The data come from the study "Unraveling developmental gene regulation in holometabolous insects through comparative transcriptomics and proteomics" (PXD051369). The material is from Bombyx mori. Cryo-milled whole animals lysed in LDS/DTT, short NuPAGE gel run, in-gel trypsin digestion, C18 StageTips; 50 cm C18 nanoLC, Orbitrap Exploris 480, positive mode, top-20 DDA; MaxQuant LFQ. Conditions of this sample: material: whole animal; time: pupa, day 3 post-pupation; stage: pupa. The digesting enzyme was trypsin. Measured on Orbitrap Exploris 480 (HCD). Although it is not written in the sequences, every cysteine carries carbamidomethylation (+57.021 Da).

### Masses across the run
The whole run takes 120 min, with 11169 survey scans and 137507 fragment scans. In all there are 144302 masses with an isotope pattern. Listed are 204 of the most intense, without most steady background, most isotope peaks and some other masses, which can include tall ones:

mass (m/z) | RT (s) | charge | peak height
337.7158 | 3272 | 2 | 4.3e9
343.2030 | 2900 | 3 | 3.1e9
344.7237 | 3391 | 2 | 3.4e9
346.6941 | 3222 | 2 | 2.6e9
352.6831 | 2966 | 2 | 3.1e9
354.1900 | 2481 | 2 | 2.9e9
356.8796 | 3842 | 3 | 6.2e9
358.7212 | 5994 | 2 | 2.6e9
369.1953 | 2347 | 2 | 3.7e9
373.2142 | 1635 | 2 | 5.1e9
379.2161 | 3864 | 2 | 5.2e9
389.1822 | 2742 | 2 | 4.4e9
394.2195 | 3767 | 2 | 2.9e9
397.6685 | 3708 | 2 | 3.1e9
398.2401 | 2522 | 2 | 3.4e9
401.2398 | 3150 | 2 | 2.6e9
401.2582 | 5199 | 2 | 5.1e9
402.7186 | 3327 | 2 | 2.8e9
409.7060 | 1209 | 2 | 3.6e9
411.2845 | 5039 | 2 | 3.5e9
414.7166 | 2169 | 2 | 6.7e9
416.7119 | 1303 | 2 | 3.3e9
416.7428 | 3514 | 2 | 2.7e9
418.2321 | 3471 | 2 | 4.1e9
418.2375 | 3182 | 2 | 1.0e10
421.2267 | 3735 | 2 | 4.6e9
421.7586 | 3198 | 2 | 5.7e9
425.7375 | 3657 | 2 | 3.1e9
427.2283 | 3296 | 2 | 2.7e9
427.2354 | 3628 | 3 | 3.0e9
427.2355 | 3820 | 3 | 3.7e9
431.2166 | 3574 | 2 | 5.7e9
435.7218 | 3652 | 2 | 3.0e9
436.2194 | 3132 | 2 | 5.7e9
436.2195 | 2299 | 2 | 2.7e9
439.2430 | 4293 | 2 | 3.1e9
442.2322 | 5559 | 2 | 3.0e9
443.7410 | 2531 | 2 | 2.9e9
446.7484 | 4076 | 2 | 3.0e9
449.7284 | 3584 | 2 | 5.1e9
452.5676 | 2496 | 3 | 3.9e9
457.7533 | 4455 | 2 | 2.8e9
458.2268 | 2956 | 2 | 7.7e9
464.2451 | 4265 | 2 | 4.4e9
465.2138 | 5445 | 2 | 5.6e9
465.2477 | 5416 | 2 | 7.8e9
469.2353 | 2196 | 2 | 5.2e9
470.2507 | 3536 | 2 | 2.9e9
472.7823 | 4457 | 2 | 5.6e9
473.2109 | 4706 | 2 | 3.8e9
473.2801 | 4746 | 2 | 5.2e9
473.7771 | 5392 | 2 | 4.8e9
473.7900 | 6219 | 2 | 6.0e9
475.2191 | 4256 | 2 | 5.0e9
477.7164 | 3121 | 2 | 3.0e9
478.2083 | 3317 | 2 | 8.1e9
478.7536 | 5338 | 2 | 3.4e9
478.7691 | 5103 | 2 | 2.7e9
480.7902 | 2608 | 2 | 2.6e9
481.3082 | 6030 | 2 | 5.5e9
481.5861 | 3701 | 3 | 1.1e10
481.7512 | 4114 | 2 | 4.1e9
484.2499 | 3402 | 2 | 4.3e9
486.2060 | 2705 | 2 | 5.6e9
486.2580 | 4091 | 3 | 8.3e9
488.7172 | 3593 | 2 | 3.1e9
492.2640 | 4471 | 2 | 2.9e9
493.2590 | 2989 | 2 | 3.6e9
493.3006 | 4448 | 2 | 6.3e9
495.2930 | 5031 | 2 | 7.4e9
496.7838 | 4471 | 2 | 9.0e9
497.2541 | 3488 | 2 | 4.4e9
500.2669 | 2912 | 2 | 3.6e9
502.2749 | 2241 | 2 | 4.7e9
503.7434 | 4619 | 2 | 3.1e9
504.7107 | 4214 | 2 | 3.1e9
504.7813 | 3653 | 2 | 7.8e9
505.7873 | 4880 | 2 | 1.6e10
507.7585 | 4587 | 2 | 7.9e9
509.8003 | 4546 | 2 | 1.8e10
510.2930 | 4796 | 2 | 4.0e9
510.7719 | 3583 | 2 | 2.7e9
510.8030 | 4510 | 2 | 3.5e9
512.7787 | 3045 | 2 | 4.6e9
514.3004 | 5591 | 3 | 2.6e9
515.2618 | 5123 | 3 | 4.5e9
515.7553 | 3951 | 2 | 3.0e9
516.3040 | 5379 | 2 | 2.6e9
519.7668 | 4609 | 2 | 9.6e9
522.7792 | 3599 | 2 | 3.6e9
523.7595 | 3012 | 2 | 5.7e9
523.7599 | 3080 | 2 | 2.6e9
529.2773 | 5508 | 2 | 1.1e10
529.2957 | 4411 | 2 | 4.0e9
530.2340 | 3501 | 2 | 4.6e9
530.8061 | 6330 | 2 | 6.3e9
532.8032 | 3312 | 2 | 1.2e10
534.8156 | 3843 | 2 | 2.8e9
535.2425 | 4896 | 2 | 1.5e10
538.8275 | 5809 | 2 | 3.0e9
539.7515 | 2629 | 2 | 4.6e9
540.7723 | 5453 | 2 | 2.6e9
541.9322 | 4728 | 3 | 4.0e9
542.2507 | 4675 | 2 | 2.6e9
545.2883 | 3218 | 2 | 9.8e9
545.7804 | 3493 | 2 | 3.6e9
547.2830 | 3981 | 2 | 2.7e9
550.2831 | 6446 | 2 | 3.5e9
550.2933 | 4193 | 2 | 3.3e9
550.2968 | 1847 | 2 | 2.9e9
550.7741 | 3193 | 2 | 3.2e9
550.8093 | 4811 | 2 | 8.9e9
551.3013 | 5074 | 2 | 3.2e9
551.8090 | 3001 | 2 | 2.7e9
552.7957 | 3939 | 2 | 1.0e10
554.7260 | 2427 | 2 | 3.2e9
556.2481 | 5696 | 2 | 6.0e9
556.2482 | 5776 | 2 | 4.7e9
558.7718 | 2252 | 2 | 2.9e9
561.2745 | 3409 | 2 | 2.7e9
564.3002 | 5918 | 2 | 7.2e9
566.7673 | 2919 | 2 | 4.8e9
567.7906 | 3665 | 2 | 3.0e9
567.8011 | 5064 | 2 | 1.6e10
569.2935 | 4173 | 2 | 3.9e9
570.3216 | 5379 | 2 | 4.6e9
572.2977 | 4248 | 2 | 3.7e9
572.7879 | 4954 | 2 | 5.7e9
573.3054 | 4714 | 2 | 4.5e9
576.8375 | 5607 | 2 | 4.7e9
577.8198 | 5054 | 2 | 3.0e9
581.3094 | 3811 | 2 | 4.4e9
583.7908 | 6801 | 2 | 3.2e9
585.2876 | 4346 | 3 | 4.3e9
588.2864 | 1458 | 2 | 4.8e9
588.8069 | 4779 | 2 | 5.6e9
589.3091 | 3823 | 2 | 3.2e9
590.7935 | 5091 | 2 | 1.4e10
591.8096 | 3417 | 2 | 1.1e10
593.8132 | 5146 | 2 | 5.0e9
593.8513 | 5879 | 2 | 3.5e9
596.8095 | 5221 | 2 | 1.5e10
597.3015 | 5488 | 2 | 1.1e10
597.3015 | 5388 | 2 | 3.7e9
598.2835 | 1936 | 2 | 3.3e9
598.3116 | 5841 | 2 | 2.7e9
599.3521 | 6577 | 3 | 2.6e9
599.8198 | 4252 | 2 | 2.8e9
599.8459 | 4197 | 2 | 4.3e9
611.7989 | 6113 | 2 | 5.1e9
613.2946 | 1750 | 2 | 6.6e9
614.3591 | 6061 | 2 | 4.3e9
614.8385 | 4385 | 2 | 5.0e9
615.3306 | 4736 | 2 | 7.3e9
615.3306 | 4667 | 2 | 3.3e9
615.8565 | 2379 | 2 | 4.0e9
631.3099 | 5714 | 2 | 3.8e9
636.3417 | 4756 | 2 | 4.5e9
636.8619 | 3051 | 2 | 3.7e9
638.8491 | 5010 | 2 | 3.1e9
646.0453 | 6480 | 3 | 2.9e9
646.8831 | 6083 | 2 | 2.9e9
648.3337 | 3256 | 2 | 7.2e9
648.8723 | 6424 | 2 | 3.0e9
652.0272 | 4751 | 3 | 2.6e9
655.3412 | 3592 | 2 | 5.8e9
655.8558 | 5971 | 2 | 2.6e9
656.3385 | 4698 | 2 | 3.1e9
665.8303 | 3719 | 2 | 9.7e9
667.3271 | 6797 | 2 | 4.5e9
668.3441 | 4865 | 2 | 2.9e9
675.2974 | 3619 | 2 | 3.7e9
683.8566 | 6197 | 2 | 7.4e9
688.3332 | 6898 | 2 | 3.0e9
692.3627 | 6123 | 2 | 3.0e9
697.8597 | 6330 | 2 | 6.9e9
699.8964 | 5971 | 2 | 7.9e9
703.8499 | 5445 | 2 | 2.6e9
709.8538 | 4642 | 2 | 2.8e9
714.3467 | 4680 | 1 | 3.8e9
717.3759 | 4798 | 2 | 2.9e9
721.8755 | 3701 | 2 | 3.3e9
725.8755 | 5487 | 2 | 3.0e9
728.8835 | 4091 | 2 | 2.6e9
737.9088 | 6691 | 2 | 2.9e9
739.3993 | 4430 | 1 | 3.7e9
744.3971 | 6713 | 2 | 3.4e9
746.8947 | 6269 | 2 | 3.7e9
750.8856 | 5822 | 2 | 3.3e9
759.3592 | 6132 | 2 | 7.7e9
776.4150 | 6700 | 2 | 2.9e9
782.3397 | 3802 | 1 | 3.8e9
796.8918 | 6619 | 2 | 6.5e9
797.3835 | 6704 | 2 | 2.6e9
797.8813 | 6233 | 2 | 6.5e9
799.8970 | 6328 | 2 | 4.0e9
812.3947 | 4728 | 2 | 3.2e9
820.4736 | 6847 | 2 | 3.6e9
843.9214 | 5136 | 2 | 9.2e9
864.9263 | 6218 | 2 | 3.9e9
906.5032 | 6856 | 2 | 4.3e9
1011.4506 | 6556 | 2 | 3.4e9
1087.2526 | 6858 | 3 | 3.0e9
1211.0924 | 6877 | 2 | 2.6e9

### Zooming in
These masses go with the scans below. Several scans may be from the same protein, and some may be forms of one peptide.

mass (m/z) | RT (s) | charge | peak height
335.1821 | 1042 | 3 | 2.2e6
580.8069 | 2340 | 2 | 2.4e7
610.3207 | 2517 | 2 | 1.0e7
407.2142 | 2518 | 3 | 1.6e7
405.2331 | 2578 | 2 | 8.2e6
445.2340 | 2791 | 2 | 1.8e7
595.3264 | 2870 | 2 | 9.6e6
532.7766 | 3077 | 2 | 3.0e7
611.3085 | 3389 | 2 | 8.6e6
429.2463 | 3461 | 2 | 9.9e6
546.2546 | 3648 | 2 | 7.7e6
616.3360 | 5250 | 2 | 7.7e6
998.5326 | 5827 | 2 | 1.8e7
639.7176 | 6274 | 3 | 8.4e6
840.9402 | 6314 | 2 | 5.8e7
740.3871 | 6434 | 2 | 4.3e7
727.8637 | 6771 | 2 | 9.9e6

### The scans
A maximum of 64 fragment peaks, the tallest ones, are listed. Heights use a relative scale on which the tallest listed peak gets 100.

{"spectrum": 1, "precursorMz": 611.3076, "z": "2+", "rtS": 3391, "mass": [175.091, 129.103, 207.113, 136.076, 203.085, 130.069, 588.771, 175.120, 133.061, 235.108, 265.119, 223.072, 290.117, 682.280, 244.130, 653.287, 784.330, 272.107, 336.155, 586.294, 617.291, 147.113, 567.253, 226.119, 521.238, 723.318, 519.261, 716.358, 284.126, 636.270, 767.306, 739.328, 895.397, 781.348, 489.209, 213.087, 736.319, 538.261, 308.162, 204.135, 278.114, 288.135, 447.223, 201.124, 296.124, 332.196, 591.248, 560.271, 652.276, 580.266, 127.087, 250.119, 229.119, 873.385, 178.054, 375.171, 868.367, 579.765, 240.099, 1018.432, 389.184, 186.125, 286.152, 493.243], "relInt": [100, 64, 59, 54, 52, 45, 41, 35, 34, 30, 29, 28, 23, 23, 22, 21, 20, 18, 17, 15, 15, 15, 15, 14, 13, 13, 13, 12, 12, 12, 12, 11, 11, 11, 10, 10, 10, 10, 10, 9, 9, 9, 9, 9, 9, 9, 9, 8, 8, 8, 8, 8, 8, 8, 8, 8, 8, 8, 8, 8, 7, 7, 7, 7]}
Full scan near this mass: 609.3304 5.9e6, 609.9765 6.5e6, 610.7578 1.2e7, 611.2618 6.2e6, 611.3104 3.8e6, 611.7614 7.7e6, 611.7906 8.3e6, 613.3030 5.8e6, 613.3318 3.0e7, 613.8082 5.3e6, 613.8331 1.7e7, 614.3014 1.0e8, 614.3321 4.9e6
Ion assignments: y1 +K 147.113, y2 +G 204.135, y6 560.271, y7 +G 617.291, y8 +V 716.358, b2 +SF 235.108, b3 +T 336.155, y1-18 129.103, y2-18 186.125, b4-18 389.184, a2 207.113, a3 308.162
Best hit: SFTAVVGPN[Deamidated]GSGK (80%) or anything else (20%)
Source protein: Structural maintenance of chromosomes protein (A0A8R1WKZ2), if the peptide is right

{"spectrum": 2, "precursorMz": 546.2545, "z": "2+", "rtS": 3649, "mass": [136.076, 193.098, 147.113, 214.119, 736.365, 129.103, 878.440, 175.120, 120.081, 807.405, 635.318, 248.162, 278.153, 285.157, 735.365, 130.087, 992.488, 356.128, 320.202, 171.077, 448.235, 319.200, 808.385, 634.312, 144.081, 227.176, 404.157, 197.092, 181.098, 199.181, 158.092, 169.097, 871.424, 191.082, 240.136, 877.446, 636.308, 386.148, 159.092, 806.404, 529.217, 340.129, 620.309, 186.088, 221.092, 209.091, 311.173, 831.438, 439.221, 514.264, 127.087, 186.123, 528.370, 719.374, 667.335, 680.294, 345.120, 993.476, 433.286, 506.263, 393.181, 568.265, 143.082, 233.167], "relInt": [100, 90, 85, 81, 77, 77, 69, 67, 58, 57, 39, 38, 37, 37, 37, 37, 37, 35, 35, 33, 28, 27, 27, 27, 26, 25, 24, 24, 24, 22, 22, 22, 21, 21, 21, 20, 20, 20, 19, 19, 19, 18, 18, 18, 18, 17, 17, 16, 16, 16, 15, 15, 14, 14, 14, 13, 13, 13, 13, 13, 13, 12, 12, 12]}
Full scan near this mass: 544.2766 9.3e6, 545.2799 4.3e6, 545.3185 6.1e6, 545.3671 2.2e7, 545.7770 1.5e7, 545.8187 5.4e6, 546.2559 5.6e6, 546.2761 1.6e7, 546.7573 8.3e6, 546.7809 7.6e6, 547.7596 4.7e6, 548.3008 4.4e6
Ion assignments: y1 +K 147.113, y3 +YE 439.221, y4 +E 568.265, y5 +V 667.335, y7 +GF 871.424, b2 +GY 221.092, y1-18 129.103, y1-17 130.087, a2 193.098, Imm-F 120.081, Imm-Y 136.076
Best hit: GYGFVEYEK (99%)
Source protein: RRM domain-containing protein (A0A8R2R432)

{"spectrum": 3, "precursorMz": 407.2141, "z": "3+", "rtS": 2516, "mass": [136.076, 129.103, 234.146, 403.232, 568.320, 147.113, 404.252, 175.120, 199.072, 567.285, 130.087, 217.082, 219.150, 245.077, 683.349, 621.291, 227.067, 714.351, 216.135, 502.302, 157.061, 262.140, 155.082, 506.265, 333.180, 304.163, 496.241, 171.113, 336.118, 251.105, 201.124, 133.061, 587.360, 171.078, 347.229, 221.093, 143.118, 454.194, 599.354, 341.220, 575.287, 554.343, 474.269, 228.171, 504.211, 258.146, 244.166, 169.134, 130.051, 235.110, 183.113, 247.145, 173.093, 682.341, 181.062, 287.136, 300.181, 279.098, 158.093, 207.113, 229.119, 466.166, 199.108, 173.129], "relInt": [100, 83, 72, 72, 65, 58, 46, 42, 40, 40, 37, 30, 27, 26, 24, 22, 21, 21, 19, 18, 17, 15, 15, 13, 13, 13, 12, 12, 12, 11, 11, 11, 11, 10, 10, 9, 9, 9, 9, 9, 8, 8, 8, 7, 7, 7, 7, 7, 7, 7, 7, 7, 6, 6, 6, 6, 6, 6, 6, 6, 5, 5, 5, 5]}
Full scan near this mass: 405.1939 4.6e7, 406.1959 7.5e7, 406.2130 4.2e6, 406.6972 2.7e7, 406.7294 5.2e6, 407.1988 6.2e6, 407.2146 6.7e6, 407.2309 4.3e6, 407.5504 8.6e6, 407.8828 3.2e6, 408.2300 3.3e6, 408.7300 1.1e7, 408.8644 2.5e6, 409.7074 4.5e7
Ion assignments: y1 +R 175.120, y2 +E 304.163, y3 +V 403.232, y4 +V 502.302, y5 +P 599.354, y5^2 300.181, b2 +VK 228.171, b4 +YD 506.265, b5 +D 621.291, y1-17 158.093, y2-17 287.136, Imm-Y 136.076
Best hit: VKYDDPVVER (90%)
Source protein: Microsomal glutathione S-transferase 1 (A0A8R2QXT0)

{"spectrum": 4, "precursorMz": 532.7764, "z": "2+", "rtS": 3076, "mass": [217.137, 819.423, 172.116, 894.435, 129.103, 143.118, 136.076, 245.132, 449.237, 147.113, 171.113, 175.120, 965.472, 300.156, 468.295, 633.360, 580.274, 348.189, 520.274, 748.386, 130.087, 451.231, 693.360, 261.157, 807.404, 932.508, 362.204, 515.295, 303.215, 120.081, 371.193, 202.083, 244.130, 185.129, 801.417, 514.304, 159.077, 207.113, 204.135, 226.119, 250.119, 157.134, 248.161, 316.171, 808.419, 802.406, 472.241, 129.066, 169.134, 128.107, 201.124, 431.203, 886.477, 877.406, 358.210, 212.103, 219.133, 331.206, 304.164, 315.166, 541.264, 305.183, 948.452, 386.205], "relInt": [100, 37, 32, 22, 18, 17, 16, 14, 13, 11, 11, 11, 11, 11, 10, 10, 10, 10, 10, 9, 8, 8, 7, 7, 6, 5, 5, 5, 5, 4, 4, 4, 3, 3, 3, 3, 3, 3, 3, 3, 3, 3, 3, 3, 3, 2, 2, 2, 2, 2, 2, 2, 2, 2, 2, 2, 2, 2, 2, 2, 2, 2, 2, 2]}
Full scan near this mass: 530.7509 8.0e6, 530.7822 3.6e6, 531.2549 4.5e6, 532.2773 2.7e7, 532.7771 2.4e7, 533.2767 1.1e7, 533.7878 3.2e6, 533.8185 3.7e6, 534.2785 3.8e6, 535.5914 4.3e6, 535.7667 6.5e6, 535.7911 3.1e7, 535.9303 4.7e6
Ion assignments: y1 +R 175.120, y2 +E 304.164, y3 +F 451.231, y4 +E 580.274, y5 +L 693.360, y6 +N 807.404, y7 +S 894.435, y8 +A 965.472, b2 +VA 171.113, y7-17 877.406, y8-17 948.452, a2 143.118, int SNL 315.166, int ASNL 386.205, Imm-F 120.081
Best hit: VASNLEFER (90%)
Source protein: Structural maintenance of chromosomes protein (A0A8R1WKZ2)
Further peaks fit a co-eluting peptide: MIADLATSNK (2+), giving y1 147.113, b2 245.132, y2 261.157, b3 316.171, y3 348.189, y4 449.237, y5 520.274, y6 633.360, y7 748.386, y8 819.423, y9 932.508

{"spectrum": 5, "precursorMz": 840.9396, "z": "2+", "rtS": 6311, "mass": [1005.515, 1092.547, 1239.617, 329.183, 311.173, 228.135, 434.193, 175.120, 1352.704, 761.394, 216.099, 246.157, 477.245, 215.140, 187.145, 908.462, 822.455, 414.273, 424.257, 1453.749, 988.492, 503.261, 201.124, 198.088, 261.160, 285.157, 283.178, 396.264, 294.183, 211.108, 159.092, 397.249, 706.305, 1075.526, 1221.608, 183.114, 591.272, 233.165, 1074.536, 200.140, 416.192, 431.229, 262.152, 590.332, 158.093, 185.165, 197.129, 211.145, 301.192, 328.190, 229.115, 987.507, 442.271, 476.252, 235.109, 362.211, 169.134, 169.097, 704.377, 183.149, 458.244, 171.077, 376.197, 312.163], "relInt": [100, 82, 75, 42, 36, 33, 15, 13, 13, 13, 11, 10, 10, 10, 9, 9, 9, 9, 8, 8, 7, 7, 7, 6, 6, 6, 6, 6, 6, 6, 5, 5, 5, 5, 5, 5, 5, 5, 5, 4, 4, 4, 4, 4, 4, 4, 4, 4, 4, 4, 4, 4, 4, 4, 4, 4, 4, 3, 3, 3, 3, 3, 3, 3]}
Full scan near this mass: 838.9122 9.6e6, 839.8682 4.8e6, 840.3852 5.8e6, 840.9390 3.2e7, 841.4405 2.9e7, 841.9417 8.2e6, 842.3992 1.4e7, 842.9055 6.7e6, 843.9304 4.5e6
Ion assignments: y1 +R 175.120, y2 +S 262.152, y3 +N 376.197, y4 +T 477.245, y5 +I 590.332, y6 +N 704.377, y7 +G 761.394, y8 +F 908.462, y9 +P 1005.515, y9^2 503.261, y10 +S 1092.547, y11 +F 1239.617, y12 +L 1352.704, y13 +T 1453.749, b2 +LN 228.135, b3 +T 329.183, b4 +L 442.271, y1-17 158.093, y9-18 987.507, y9-17 988.492, y10-17 1075.526, y11-18 1221.608, b2-17 211.108, b3-18 311.173, b4-18 424.257, b10-17 1074.536, a2 200.140, a3 301.192, a4 414.273, int TL-28 187.145, int TL-18 197.129, int NT-18 198.088, int TL 215.140, int NT 216.099, int LF-28 233.165, int FS 235.109, int LF 261.160, int GNI 285.157, int TLF 362.211, int PFGN 416.192, int NTLF 476.252
Best hit: LNTLFSPFGNITNSR (99%)
Source protein: RRM domain-containing protein (A0A8R2R432)

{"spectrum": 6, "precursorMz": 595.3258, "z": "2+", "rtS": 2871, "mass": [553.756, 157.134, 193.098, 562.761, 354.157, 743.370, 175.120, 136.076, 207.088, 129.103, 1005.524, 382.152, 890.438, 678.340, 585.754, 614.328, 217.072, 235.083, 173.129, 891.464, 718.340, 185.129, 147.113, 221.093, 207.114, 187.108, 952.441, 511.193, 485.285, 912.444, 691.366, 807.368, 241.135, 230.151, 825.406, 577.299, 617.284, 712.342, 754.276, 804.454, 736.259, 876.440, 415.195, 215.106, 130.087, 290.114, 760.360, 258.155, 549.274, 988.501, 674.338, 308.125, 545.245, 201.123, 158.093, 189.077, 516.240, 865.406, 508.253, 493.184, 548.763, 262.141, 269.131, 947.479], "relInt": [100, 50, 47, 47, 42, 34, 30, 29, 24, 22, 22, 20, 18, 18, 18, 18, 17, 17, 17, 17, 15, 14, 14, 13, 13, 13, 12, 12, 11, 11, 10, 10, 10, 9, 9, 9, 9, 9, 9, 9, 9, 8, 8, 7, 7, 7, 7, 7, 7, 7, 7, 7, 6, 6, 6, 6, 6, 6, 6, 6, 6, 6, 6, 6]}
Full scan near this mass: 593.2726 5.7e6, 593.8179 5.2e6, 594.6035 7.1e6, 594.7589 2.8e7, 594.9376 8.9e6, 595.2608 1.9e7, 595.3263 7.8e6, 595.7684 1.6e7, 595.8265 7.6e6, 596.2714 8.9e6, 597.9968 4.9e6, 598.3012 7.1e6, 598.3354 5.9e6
Ion assignments: y1 +K 147.113, y2 +D 262.141, y6 691.366, y7 +L 804.454, y9 +NS 1005.524, b2 +AI 185.129, y1-18 129.103, y1-17 130.087, y6-17 674.338, y9-17 988.501, a2 157.134
Best hit: AINSLQTTVDK (99%)
Source protein: Structural maintenance of chromosomes protein (A0A8R1WKZ2)

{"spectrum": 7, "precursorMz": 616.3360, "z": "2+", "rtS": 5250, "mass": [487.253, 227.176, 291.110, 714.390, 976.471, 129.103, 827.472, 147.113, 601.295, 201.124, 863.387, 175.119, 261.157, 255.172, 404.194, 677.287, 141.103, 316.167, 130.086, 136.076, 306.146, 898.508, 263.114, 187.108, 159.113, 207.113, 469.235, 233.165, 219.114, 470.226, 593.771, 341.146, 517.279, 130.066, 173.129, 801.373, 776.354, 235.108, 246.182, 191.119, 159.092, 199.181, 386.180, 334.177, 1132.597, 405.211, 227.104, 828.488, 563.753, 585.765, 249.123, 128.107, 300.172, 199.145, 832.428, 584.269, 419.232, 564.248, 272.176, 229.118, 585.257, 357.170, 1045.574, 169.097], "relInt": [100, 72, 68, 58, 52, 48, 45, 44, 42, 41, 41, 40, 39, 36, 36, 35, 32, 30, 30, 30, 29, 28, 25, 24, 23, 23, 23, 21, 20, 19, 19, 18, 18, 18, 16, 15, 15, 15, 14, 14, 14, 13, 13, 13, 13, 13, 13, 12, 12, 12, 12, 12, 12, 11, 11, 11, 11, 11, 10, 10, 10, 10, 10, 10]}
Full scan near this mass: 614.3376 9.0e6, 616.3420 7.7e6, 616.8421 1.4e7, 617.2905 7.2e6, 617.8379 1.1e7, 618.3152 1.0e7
Ion assignments: y1 +K 147.113, y2 +N 261.157, y4 +PE 487.253, y5 +N 601.295, y6 +L 714.390, y7 +L 827.472, y8 +A 898.508, y9 +F 1045.574, y10 +S 1132.597, b2 +VS 187.108, b3 +F 334.177, b4 +A 405.211, y1-18 129.103, y1-17 130.086, y4-18 469.235, y4-17 470.226, y5-17 584.269, b2-18 169.097, b3-18 316.167, a2 159.113, int SFA 306.146, int NPE 341.146, int SFAL 419.232
Best hit: VSFALLNPENK (99%)
Source protein: RRM domain-containing protein (A0A8R2R432)

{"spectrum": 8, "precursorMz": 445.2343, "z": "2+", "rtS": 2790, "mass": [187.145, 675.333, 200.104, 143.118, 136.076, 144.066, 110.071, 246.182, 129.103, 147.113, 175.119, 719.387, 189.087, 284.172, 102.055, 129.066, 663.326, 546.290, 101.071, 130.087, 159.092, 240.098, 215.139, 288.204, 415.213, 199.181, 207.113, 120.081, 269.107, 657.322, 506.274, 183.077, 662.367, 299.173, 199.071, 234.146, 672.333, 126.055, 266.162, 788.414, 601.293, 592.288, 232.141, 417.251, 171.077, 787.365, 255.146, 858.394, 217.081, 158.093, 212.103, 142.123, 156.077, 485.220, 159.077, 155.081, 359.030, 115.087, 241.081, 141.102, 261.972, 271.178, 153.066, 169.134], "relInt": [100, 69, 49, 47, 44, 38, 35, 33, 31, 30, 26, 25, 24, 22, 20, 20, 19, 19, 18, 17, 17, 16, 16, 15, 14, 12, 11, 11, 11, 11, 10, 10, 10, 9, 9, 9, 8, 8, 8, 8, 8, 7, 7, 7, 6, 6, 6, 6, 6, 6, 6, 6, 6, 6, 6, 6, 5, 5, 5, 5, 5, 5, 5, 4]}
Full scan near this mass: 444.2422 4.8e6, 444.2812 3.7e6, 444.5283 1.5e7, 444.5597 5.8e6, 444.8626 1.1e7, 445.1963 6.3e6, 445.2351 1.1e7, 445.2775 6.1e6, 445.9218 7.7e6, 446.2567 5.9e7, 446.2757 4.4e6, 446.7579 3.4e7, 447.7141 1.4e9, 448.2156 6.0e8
Ion assignments: y1 +R 175.119, y2 +L 288.204, y3 +E 417.251, y4 +E 546.290, y5 +E 675.333, y6 +L 788.414, b2 +TL 215.139, y1-17 158.093, y2-17 271.178, y5-18 657.322, a2 187.145, Imm-E 102.055
Best hit: TLEEELR (99%)
Source protein: Structural maintenance of chromosomes protein (A0A8R1WKZ2)
Further peaks fit a co-eluting peptide: DTEQADAWMHK (3+), giving y1 147.113, b2 217.081, y2 284.172, y3 415.213, y4 601.293, y5 672.333, y7 858.394

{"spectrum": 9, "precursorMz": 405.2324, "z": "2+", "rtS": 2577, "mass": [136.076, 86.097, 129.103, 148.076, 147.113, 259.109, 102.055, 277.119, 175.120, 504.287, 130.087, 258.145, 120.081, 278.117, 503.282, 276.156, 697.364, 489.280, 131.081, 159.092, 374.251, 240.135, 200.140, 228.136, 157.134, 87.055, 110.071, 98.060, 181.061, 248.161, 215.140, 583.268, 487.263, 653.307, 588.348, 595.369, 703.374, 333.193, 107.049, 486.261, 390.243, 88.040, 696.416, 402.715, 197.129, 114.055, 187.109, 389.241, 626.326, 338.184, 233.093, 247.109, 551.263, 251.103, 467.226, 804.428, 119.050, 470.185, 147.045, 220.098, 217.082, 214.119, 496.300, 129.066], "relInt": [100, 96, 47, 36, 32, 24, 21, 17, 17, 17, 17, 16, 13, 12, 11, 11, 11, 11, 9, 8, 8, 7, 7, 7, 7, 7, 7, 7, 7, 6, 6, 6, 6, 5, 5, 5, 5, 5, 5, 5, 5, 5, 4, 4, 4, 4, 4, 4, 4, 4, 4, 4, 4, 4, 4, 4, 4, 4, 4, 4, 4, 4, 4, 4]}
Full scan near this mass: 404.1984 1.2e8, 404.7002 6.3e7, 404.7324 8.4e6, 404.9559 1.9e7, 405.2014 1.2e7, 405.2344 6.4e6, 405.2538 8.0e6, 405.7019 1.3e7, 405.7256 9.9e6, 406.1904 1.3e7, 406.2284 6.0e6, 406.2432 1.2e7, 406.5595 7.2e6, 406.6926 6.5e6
Ion assignments: no assignments
Best hit: none found

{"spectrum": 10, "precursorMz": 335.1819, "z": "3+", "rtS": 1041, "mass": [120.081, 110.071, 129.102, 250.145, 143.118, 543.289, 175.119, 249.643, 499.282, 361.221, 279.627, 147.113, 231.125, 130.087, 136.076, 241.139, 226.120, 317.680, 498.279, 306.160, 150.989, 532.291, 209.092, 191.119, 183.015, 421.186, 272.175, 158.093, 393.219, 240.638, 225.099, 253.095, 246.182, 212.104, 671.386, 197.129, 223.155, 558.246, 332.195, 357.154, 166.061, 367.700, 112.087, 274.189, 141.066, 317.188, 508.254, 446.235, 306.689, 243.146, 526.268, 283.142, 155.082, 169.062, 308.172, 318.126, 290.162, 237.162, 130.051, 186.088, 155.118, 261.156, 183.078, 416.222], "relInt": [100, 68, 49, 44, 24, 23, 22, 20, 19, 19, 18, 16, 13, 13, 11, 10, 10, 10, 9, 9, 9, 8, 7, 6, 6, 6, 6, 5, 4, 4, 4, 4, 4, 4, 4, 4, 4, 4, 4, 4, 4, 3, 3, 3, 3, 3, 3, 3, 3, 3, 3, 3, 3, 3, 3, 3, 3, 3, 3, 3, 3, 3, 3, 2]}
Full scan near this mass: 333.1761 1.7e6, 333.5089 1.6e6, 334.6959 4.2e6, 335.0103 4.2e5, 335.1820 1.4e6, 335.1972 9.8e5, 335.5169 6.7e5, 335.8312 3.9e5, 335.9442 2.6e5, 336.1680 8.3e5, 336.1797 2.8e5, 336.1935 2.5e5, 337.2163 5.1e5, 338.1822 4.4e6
Ion assignments: y1 +K 147.113, y2 +N 261.156, y3 +A 332.195, y4 +N 446.235, y5 +P 543.289, y6 +K 671.386, y7^2 +N 393.219, b4^2 231.125, y1-18 129.102, y1-17 130.087, y2-18 243.146, y5-17 526.268, a2 191.119, int PNA 283.142, Imm-F 120.081
Best hit: FANKPNANK (99%)
Source protein: RRM domain-containing protein (A0A8R2R432)

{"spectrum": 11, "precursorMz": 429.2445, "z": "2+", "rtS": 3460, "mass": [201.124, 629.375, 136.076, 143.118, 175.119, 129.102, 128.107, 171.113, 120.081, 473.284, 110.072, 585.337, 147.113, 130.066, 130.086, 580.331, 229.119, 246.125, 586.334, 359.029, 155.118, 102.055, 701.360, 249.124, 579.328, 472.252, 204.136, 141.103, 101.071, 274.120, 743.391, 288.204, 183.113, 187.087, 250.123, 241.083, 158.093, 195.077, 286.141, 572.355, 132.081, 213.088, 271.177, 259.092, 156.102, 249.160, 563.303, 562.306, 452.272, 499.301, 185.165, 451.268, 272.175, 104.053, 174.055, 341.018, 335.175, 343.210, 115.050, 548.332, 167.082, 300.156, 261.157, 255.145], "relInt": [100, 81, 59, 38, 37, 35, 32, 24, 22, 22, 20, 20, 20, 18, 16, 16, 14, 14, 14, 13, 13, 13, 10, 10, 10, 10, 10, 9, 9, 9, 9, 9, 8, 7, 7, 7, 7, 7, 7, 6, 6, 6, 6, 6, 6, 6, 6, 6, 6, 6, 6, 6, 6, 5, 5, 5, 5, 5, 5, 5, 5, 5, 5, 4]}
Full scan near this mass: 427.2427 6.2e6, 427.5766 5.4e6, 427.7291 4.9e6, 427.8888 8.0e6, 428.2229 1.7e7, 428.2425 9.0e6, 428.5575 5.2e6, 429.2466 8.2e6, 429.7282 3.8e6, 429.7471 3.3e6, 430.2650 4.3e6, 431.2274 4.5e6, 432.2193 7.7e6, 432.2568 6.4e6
Ion assignments: y1 +R 175.119, y2 +I 288.204, y4 +AN 473.284, y5 +V 572.355, y6 +G 629.375, b2 +DI 229.119, b3 +G 286.141, y1-17 158.093, y2-17 271.177, a2 201.124
Best hit: DIGVANIR (75%) or anything else (25%)
Source protein: Structural maintenance of chromosomes protein (A0A8R1WKZ2), if the peptide is right

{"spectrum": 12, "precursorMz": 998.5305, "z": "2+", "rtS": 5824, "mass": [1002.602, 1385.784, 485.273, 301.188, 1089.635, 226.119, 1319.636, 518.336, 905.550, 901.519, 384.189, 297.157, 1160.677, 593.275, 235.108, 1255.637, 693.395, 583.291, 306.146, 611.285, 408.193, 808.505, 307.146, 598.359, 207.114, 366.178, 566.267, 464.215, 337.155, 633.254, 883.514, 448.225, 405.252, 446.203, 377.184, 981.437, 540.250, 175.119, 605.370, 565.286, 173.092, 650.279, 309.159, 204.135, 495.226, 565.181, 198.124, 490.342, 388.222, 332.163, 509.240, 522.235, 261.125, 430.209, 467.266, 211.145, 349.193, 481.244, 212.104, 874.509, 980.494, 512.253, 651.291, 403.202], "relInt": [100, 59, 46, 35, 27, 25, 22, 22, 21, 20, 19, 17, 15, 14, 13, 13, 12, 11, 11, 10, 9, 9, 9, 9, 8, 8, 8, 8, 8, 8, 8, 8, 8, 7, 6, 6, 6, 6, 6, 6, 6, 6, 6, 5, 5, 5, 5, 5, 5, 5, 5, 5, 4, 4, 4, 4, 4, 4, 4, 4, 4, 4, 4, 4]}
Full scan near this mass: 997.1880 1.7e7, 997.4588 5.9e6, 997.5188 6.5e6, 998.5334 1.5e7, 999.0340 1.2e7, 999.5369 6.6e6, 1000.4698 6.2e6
Ion assignments: y2 +GK 204.135, y3 +P 301.188, y4 +S 388.222, y5 +P 485.273, y6 +L 598.359, y9 +PPL 905.550, y10 +P 1002.602, y11 +S 1089.635, y12 +A 1160.677, y14 +PQ 1385.784, y14^2 693.395, b2 +AY 235.108, b3 +A 306.146, b5 +TG 464.215, b6 +F 611.285, y5-18 467.266, b5-18 446.203, b6-18 593.275, a2 207.114, a6 583.291, int AT 173.092, int PQ-28 198.124, int PL 211.145, int PQ 226.119, int PQA 297.157, int ATGF 377.184, int PQAS 384.189, int TGFP 403.202, int PPPL 405.252, int GFPQ 430.209, int PQASP 481.244, int PPPLL 518.336, int PPLLPS 605.370
Best hit: AYATGFPQASPPPLLPSPGK (99%)
Source protein: RRM domain-containing protein (A0A8R2R432)

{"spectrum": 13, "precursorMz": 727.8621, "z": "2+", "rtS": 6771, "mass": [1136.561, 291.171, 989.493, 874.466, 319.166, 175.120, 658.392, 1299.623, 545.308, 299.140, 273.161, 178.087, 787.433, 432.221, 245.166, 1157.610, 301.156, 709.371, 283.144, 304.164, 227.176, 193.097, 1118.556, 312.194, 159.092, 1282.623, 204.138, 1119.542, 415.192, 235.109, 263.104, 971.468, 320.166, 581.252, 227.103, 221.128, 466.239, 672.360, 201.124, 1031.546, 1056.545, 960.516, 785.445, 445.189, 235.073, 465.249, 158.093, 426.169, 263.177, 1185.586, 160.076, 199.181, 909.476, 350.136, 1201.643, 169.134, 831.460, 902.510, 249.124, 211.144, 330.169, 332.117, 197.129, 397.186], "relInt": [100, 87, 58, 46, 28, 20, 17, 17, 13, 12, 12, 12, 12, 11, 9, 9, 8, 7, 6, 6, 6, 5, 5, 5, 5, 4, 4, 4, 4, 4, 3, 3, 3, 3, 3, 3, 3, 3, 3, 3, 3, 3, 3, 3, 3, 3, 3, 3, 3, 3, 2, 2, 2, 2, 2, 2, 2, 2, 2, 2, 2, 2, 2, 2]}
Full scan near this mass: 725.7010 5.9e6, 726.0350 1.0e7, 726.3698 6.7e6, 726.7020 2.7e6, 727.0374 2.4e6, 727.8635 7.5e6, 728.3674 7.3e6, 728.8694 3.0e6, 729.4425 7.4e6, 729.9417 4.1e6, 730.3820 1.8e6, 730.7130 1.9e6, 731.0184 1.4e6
Ion assignments: no assignments
Best hit: no reliable match

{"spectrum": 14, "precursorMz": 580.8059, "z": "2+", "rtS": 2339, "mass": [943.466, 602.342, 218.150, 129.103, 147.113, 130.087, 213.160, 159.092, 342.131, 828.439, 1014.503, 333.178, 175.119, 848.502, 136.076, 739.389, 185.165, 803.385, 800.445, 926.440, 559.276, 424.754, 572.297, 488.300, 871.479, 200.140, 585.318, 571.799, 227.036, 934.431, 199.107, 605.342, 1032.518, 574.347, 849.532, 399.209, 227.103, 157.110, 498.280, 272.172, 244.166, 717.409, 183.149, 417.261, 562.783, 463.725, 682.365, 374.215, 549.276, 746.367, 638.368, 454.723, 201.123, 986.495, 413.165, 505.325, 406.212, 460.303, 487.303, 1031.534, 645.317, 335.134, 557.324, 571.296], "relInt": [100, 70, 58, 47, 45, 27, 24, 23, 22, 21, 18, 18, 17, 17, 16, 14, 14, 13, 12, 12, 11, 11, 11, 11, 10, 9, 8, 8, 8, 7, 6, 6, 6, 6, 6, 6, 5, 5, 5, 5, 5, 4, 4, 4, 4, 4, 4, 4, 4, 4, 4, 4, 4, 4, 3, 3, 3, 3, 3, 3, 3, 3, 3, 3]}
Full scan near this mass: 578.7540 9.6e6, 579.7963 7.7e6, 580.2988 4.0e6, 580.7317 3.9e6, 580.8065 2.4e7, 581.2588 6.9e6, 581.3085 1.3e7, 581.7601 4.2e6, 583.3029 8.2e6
Ion assignments: y1 +K 147.113, y2 +A 218.150, y3 +D 333.178, y5 +PE 559.276, b3 +RIF 417.261, b4 +A 488.300, b5 +N 602.342, b7 +PE 828.439, b8 +D 943.466, b9 +A 1014.503, y1-18 129.103, y1-17 130.087, y2-18 200.140, y2-17 201.123, y9-18 986.495, b5-17 585.318, b6-17 682.365, b7-17^2 406.212, b8-17 926.440, b8-17^2 463.725, a4 460.303, a5 574.347, a7 800.445, precursor-18^2 571.799, precursor-17^2 572.297, int PE-28 199.107, int PE 227.103, int PED 342.131, int PEDA 413.165
Best hit: RIFANPEDAK (99%)
Source protein: Microsomal glutathione S-transferase 1 (A0A8R2QXT0)

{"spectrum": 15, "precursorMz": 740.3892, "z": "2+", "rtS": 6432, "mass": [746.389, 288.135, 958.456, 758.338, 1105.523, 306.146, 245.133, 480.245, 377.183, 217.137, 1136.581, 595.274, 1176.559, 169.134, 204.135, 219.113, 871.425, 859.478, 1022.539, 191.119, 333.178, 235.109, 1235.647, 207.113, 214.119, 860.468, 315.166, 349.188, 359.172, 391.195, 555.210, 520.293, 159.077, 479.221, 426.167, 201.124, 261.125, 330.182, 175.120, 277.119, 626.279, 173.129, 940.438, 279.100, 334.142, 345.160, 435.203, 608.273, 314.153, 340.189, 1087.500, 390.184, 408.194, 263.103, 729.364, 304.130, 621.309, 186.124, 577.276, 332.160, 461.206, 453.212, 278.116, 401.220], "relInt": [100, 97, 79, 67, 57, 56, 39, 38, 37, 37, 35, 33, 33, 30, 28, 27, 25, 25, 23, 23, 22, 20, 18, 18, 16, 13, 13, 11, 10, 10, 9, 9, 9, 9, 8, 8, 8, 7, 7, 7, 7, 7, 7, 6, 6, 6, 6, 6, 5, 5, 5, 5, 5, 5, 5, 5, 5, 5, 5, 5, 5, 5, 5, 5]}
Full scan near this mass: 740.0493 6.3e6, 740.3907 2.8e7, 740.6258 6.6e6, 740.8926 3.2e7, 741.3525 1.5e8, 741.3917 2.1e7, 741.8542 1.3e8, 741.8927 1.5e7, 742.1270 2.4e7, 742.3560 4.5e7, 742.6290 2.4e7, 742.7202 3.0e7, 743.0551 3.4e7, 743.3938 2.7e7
Ion assignments: y1 +R 175.120, y4 +LMT 520.293, y6 +PE 746.389, y7 +I 859.478, y8 +Y 1022.539, y9 +N 1136.581, y10 +V 1235.647, b2 +LM 245.133, b5 +VNY 621.309, y3-17 390.184, y6-17 729.364, a2 217.137, int IPE 340.189, int MVN 345.160
Best hit: LMVNYIPELMTR (99%)
Source protein: RRM domain-containing protein (A0A8R2R432)
Further peaks fit a co-eluting peptide: ASFAFSIYDFEGK (2+), giving b2 159.077, y2 204.135, b3 306.146, y3 333.178, b4 377.183, y4 480.245, y5 595.274, y6 758.338, y7 871.425, y8 958.456, y9 1105.523, y10 1176.559

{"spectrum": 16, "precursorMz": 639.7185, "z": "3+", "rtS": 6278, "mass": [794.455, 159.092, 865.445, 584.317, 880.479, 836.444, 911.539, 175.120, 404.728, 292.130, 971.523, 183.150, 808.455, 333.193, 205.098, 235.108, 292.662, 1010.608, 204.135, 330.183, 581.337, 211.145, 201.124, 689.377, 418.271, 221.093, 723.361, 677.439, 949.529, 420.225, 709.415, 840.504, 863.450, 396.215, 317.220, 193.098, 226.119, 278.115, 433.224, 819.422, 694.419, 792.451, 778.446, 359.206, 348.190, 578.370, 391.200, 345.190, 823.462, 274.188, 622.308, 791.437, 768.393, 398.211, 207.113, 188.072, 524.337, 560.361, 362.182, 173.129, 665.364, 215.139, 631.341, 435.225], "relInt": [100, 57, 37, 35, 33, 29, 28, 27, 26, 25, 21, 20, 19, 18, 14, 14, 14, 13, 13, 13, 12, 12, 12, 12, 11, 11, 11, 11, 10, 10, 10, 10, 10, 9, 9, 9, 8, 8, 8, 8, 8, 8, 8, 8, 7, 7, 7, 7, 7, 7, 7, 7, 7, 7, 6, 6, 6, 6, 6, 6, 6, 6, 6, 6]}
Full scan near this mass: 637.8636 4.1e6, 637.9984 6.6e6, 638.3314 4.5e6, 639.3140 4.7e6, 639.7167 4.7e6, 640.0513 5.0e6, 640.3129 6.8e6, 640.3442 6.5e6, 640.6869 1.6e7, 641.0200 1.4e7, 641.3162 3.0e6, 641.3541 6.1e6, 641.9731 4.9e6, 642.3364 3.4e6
Ion assignments: y1 +R 175.120, y3 +PS 359.206, y5 +PQ 584.317, y5^2 292.662, y7 +PL 794.455, b5 578.370, b6 +V 677.439, b7 +Y 840.504, b8 +A 911.539, b9 +V 1010.608, b5-18 560.361
Best hit: ILHTIVYAVIPLPQPSR (99%)
Source protein: Microsomal glutathione S-transferase 1 (A0A8R2QXT0)

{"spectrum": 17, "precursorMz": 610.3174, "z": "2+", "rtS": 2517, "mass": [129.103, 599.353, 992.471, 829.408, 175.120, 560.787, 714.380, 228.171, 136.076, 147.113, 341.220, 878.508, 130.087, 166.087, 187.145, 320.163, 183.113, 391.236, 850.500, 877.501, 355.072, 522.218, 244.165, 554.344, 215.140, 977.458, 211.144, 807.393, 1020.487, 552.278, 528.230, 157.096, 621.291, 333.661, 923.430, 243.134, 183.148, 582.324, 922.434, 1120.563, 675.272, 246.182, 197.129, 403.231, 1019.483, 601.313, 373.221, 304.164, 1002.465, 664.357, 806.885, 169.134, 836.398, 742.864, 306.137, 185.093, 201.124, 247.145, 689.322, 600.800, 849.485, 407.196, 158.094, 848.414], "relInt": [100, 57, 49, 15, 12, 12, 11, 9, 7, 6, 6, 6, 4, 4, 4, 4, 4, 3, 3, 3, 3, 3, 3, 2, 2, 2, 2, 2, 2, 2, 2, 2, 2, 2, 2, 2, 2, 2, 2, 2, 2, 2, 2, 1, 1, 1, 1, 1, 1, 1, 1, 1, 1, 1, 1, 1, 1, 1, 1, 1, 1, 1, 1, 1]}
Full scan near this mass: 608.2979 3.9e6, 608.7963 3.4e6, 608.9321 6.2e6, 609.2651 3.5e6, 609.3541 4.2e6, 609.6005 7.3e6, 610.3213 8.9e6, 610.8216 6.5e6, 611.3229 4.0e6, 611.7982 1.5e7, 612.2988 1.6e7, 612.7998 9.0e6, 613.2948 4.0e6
The same neutral mass as scan 3, in a different charge state and at about the same time. The peaks in common include that scan's b2, b5, y1, y2, y3 and y5.
Ion assignments: y1 +R 175.120, y2 +E 304.164, y3 +V 403.231, y5 +PV 599.353, y6 +D 714.380, y7 +D 829.408, y8 +Y 992.471, y9 +K 1120.563, y9^2 560.787, b2 +VK 228.171, b3 +Y 391.236, b5 +DD 621.291, y1-17 158.094, y5-17 582.324, y9-17^2 552.278, b2-17 211.144, b3-18 373.221, precursor-18^2 601.313, int PV-28 169.134, int PV 197.129, int KYD 407.196, int KYDD 522.218, Imm-Y 136.076
Best hit: VKYDDPVVER (90%)
Source protein: Microsomal glutathione S-transferase 1 (A0A8R2QXT0)

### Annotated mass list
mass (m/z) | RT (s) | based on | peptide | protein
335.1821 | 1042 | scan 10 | FANKPNANK | RRM domain-containing protein (A0A8R2R432)
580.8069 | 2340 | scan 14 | RIFANPEDAK | Microsomal glutathione S-transferase 1 (A0A8R2QXT0)
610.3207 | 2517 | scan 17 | VKYDDPVVER | Microsomal glutathione S-transferase 1 (A0A8R2QXT0)
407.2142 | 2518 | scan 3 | VKYDDPVVER | Microsomal glutathione S-transferase 1 (A0A8R2QXT0)
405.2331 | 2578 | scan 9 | not assigned | -
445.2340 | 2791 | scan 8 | TLEEELR | Structural maintenance of chromosomes protein (A0A8R1WKZ2)
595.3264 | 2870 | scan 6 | AINSLQTTVDK | Structural maintenance of chromosomes protein (A0A8R1WKZ2)
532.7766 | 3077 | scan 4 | VASNLEFER | Structural maintenance of chromosomes protein (A0A8R1WKZ2)
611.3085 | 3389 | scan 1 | SFTAVVGPN[Deamidated]GSGK (uncertain) | Structural maintenance of chromosomes protein (A0A8R1WKZ2), if the peptide is right
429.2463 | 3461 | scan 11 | DIGVANIR (uncertain) | Structural maintenance of chromosomes protein (A0A8R1WKZ2), if the peptide is right
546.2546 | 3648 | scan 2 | GYGFVEYEK | RRM domain-containing protein (A0A8R2R432)
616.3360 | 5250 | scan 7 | VSFALLNPENK | RRM domain-containing protein (A0A8R2R432)
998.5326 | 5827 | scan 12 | AYATGFPQASPPPLLPSPGK | RRM domain-containing protein (A0A8R2R432)
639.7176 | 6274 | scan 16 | ILHTIVYAVIPLPQPSR | Microsomal glutathione S-transferase 1 (A0A8R2QXT0)
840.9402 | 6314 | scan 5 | LNTLFSPFGNITNSR | RRM domain-containing protein (A0A8R2R432)
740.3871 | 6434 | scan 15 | LMVNYIPELMTR | RRM domain-containing protein (A0A8R2R432)
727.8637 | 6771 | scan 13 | not assigned | -

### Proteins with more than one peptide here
- Scans 2, 5, 7, 10, 12 and 15: 6 peptides of RRM domain-containing protein (A0A8R2R432). These scans cover residues 21-32, 55-63, 86-96, 121-135, 174-182 and 228-247 of its 375 residues.
- Scans 3, 14, 16 and 17: 3 peptides of Microsomal glutathione S-transferase 1 (A0A8R2QXT0). These scans cover residues 40-49, 56-65 and 109-125 of its 151 residues.
- Scans 4, 6 and 8: 3 peptides of Structural maintenance of chromosomes protein (A0A8R1WKZ2). These scans cover residues 336-342, 822-830 and 1005-1015 of its 1220 residues. Scans 1 and 11 may belong here too.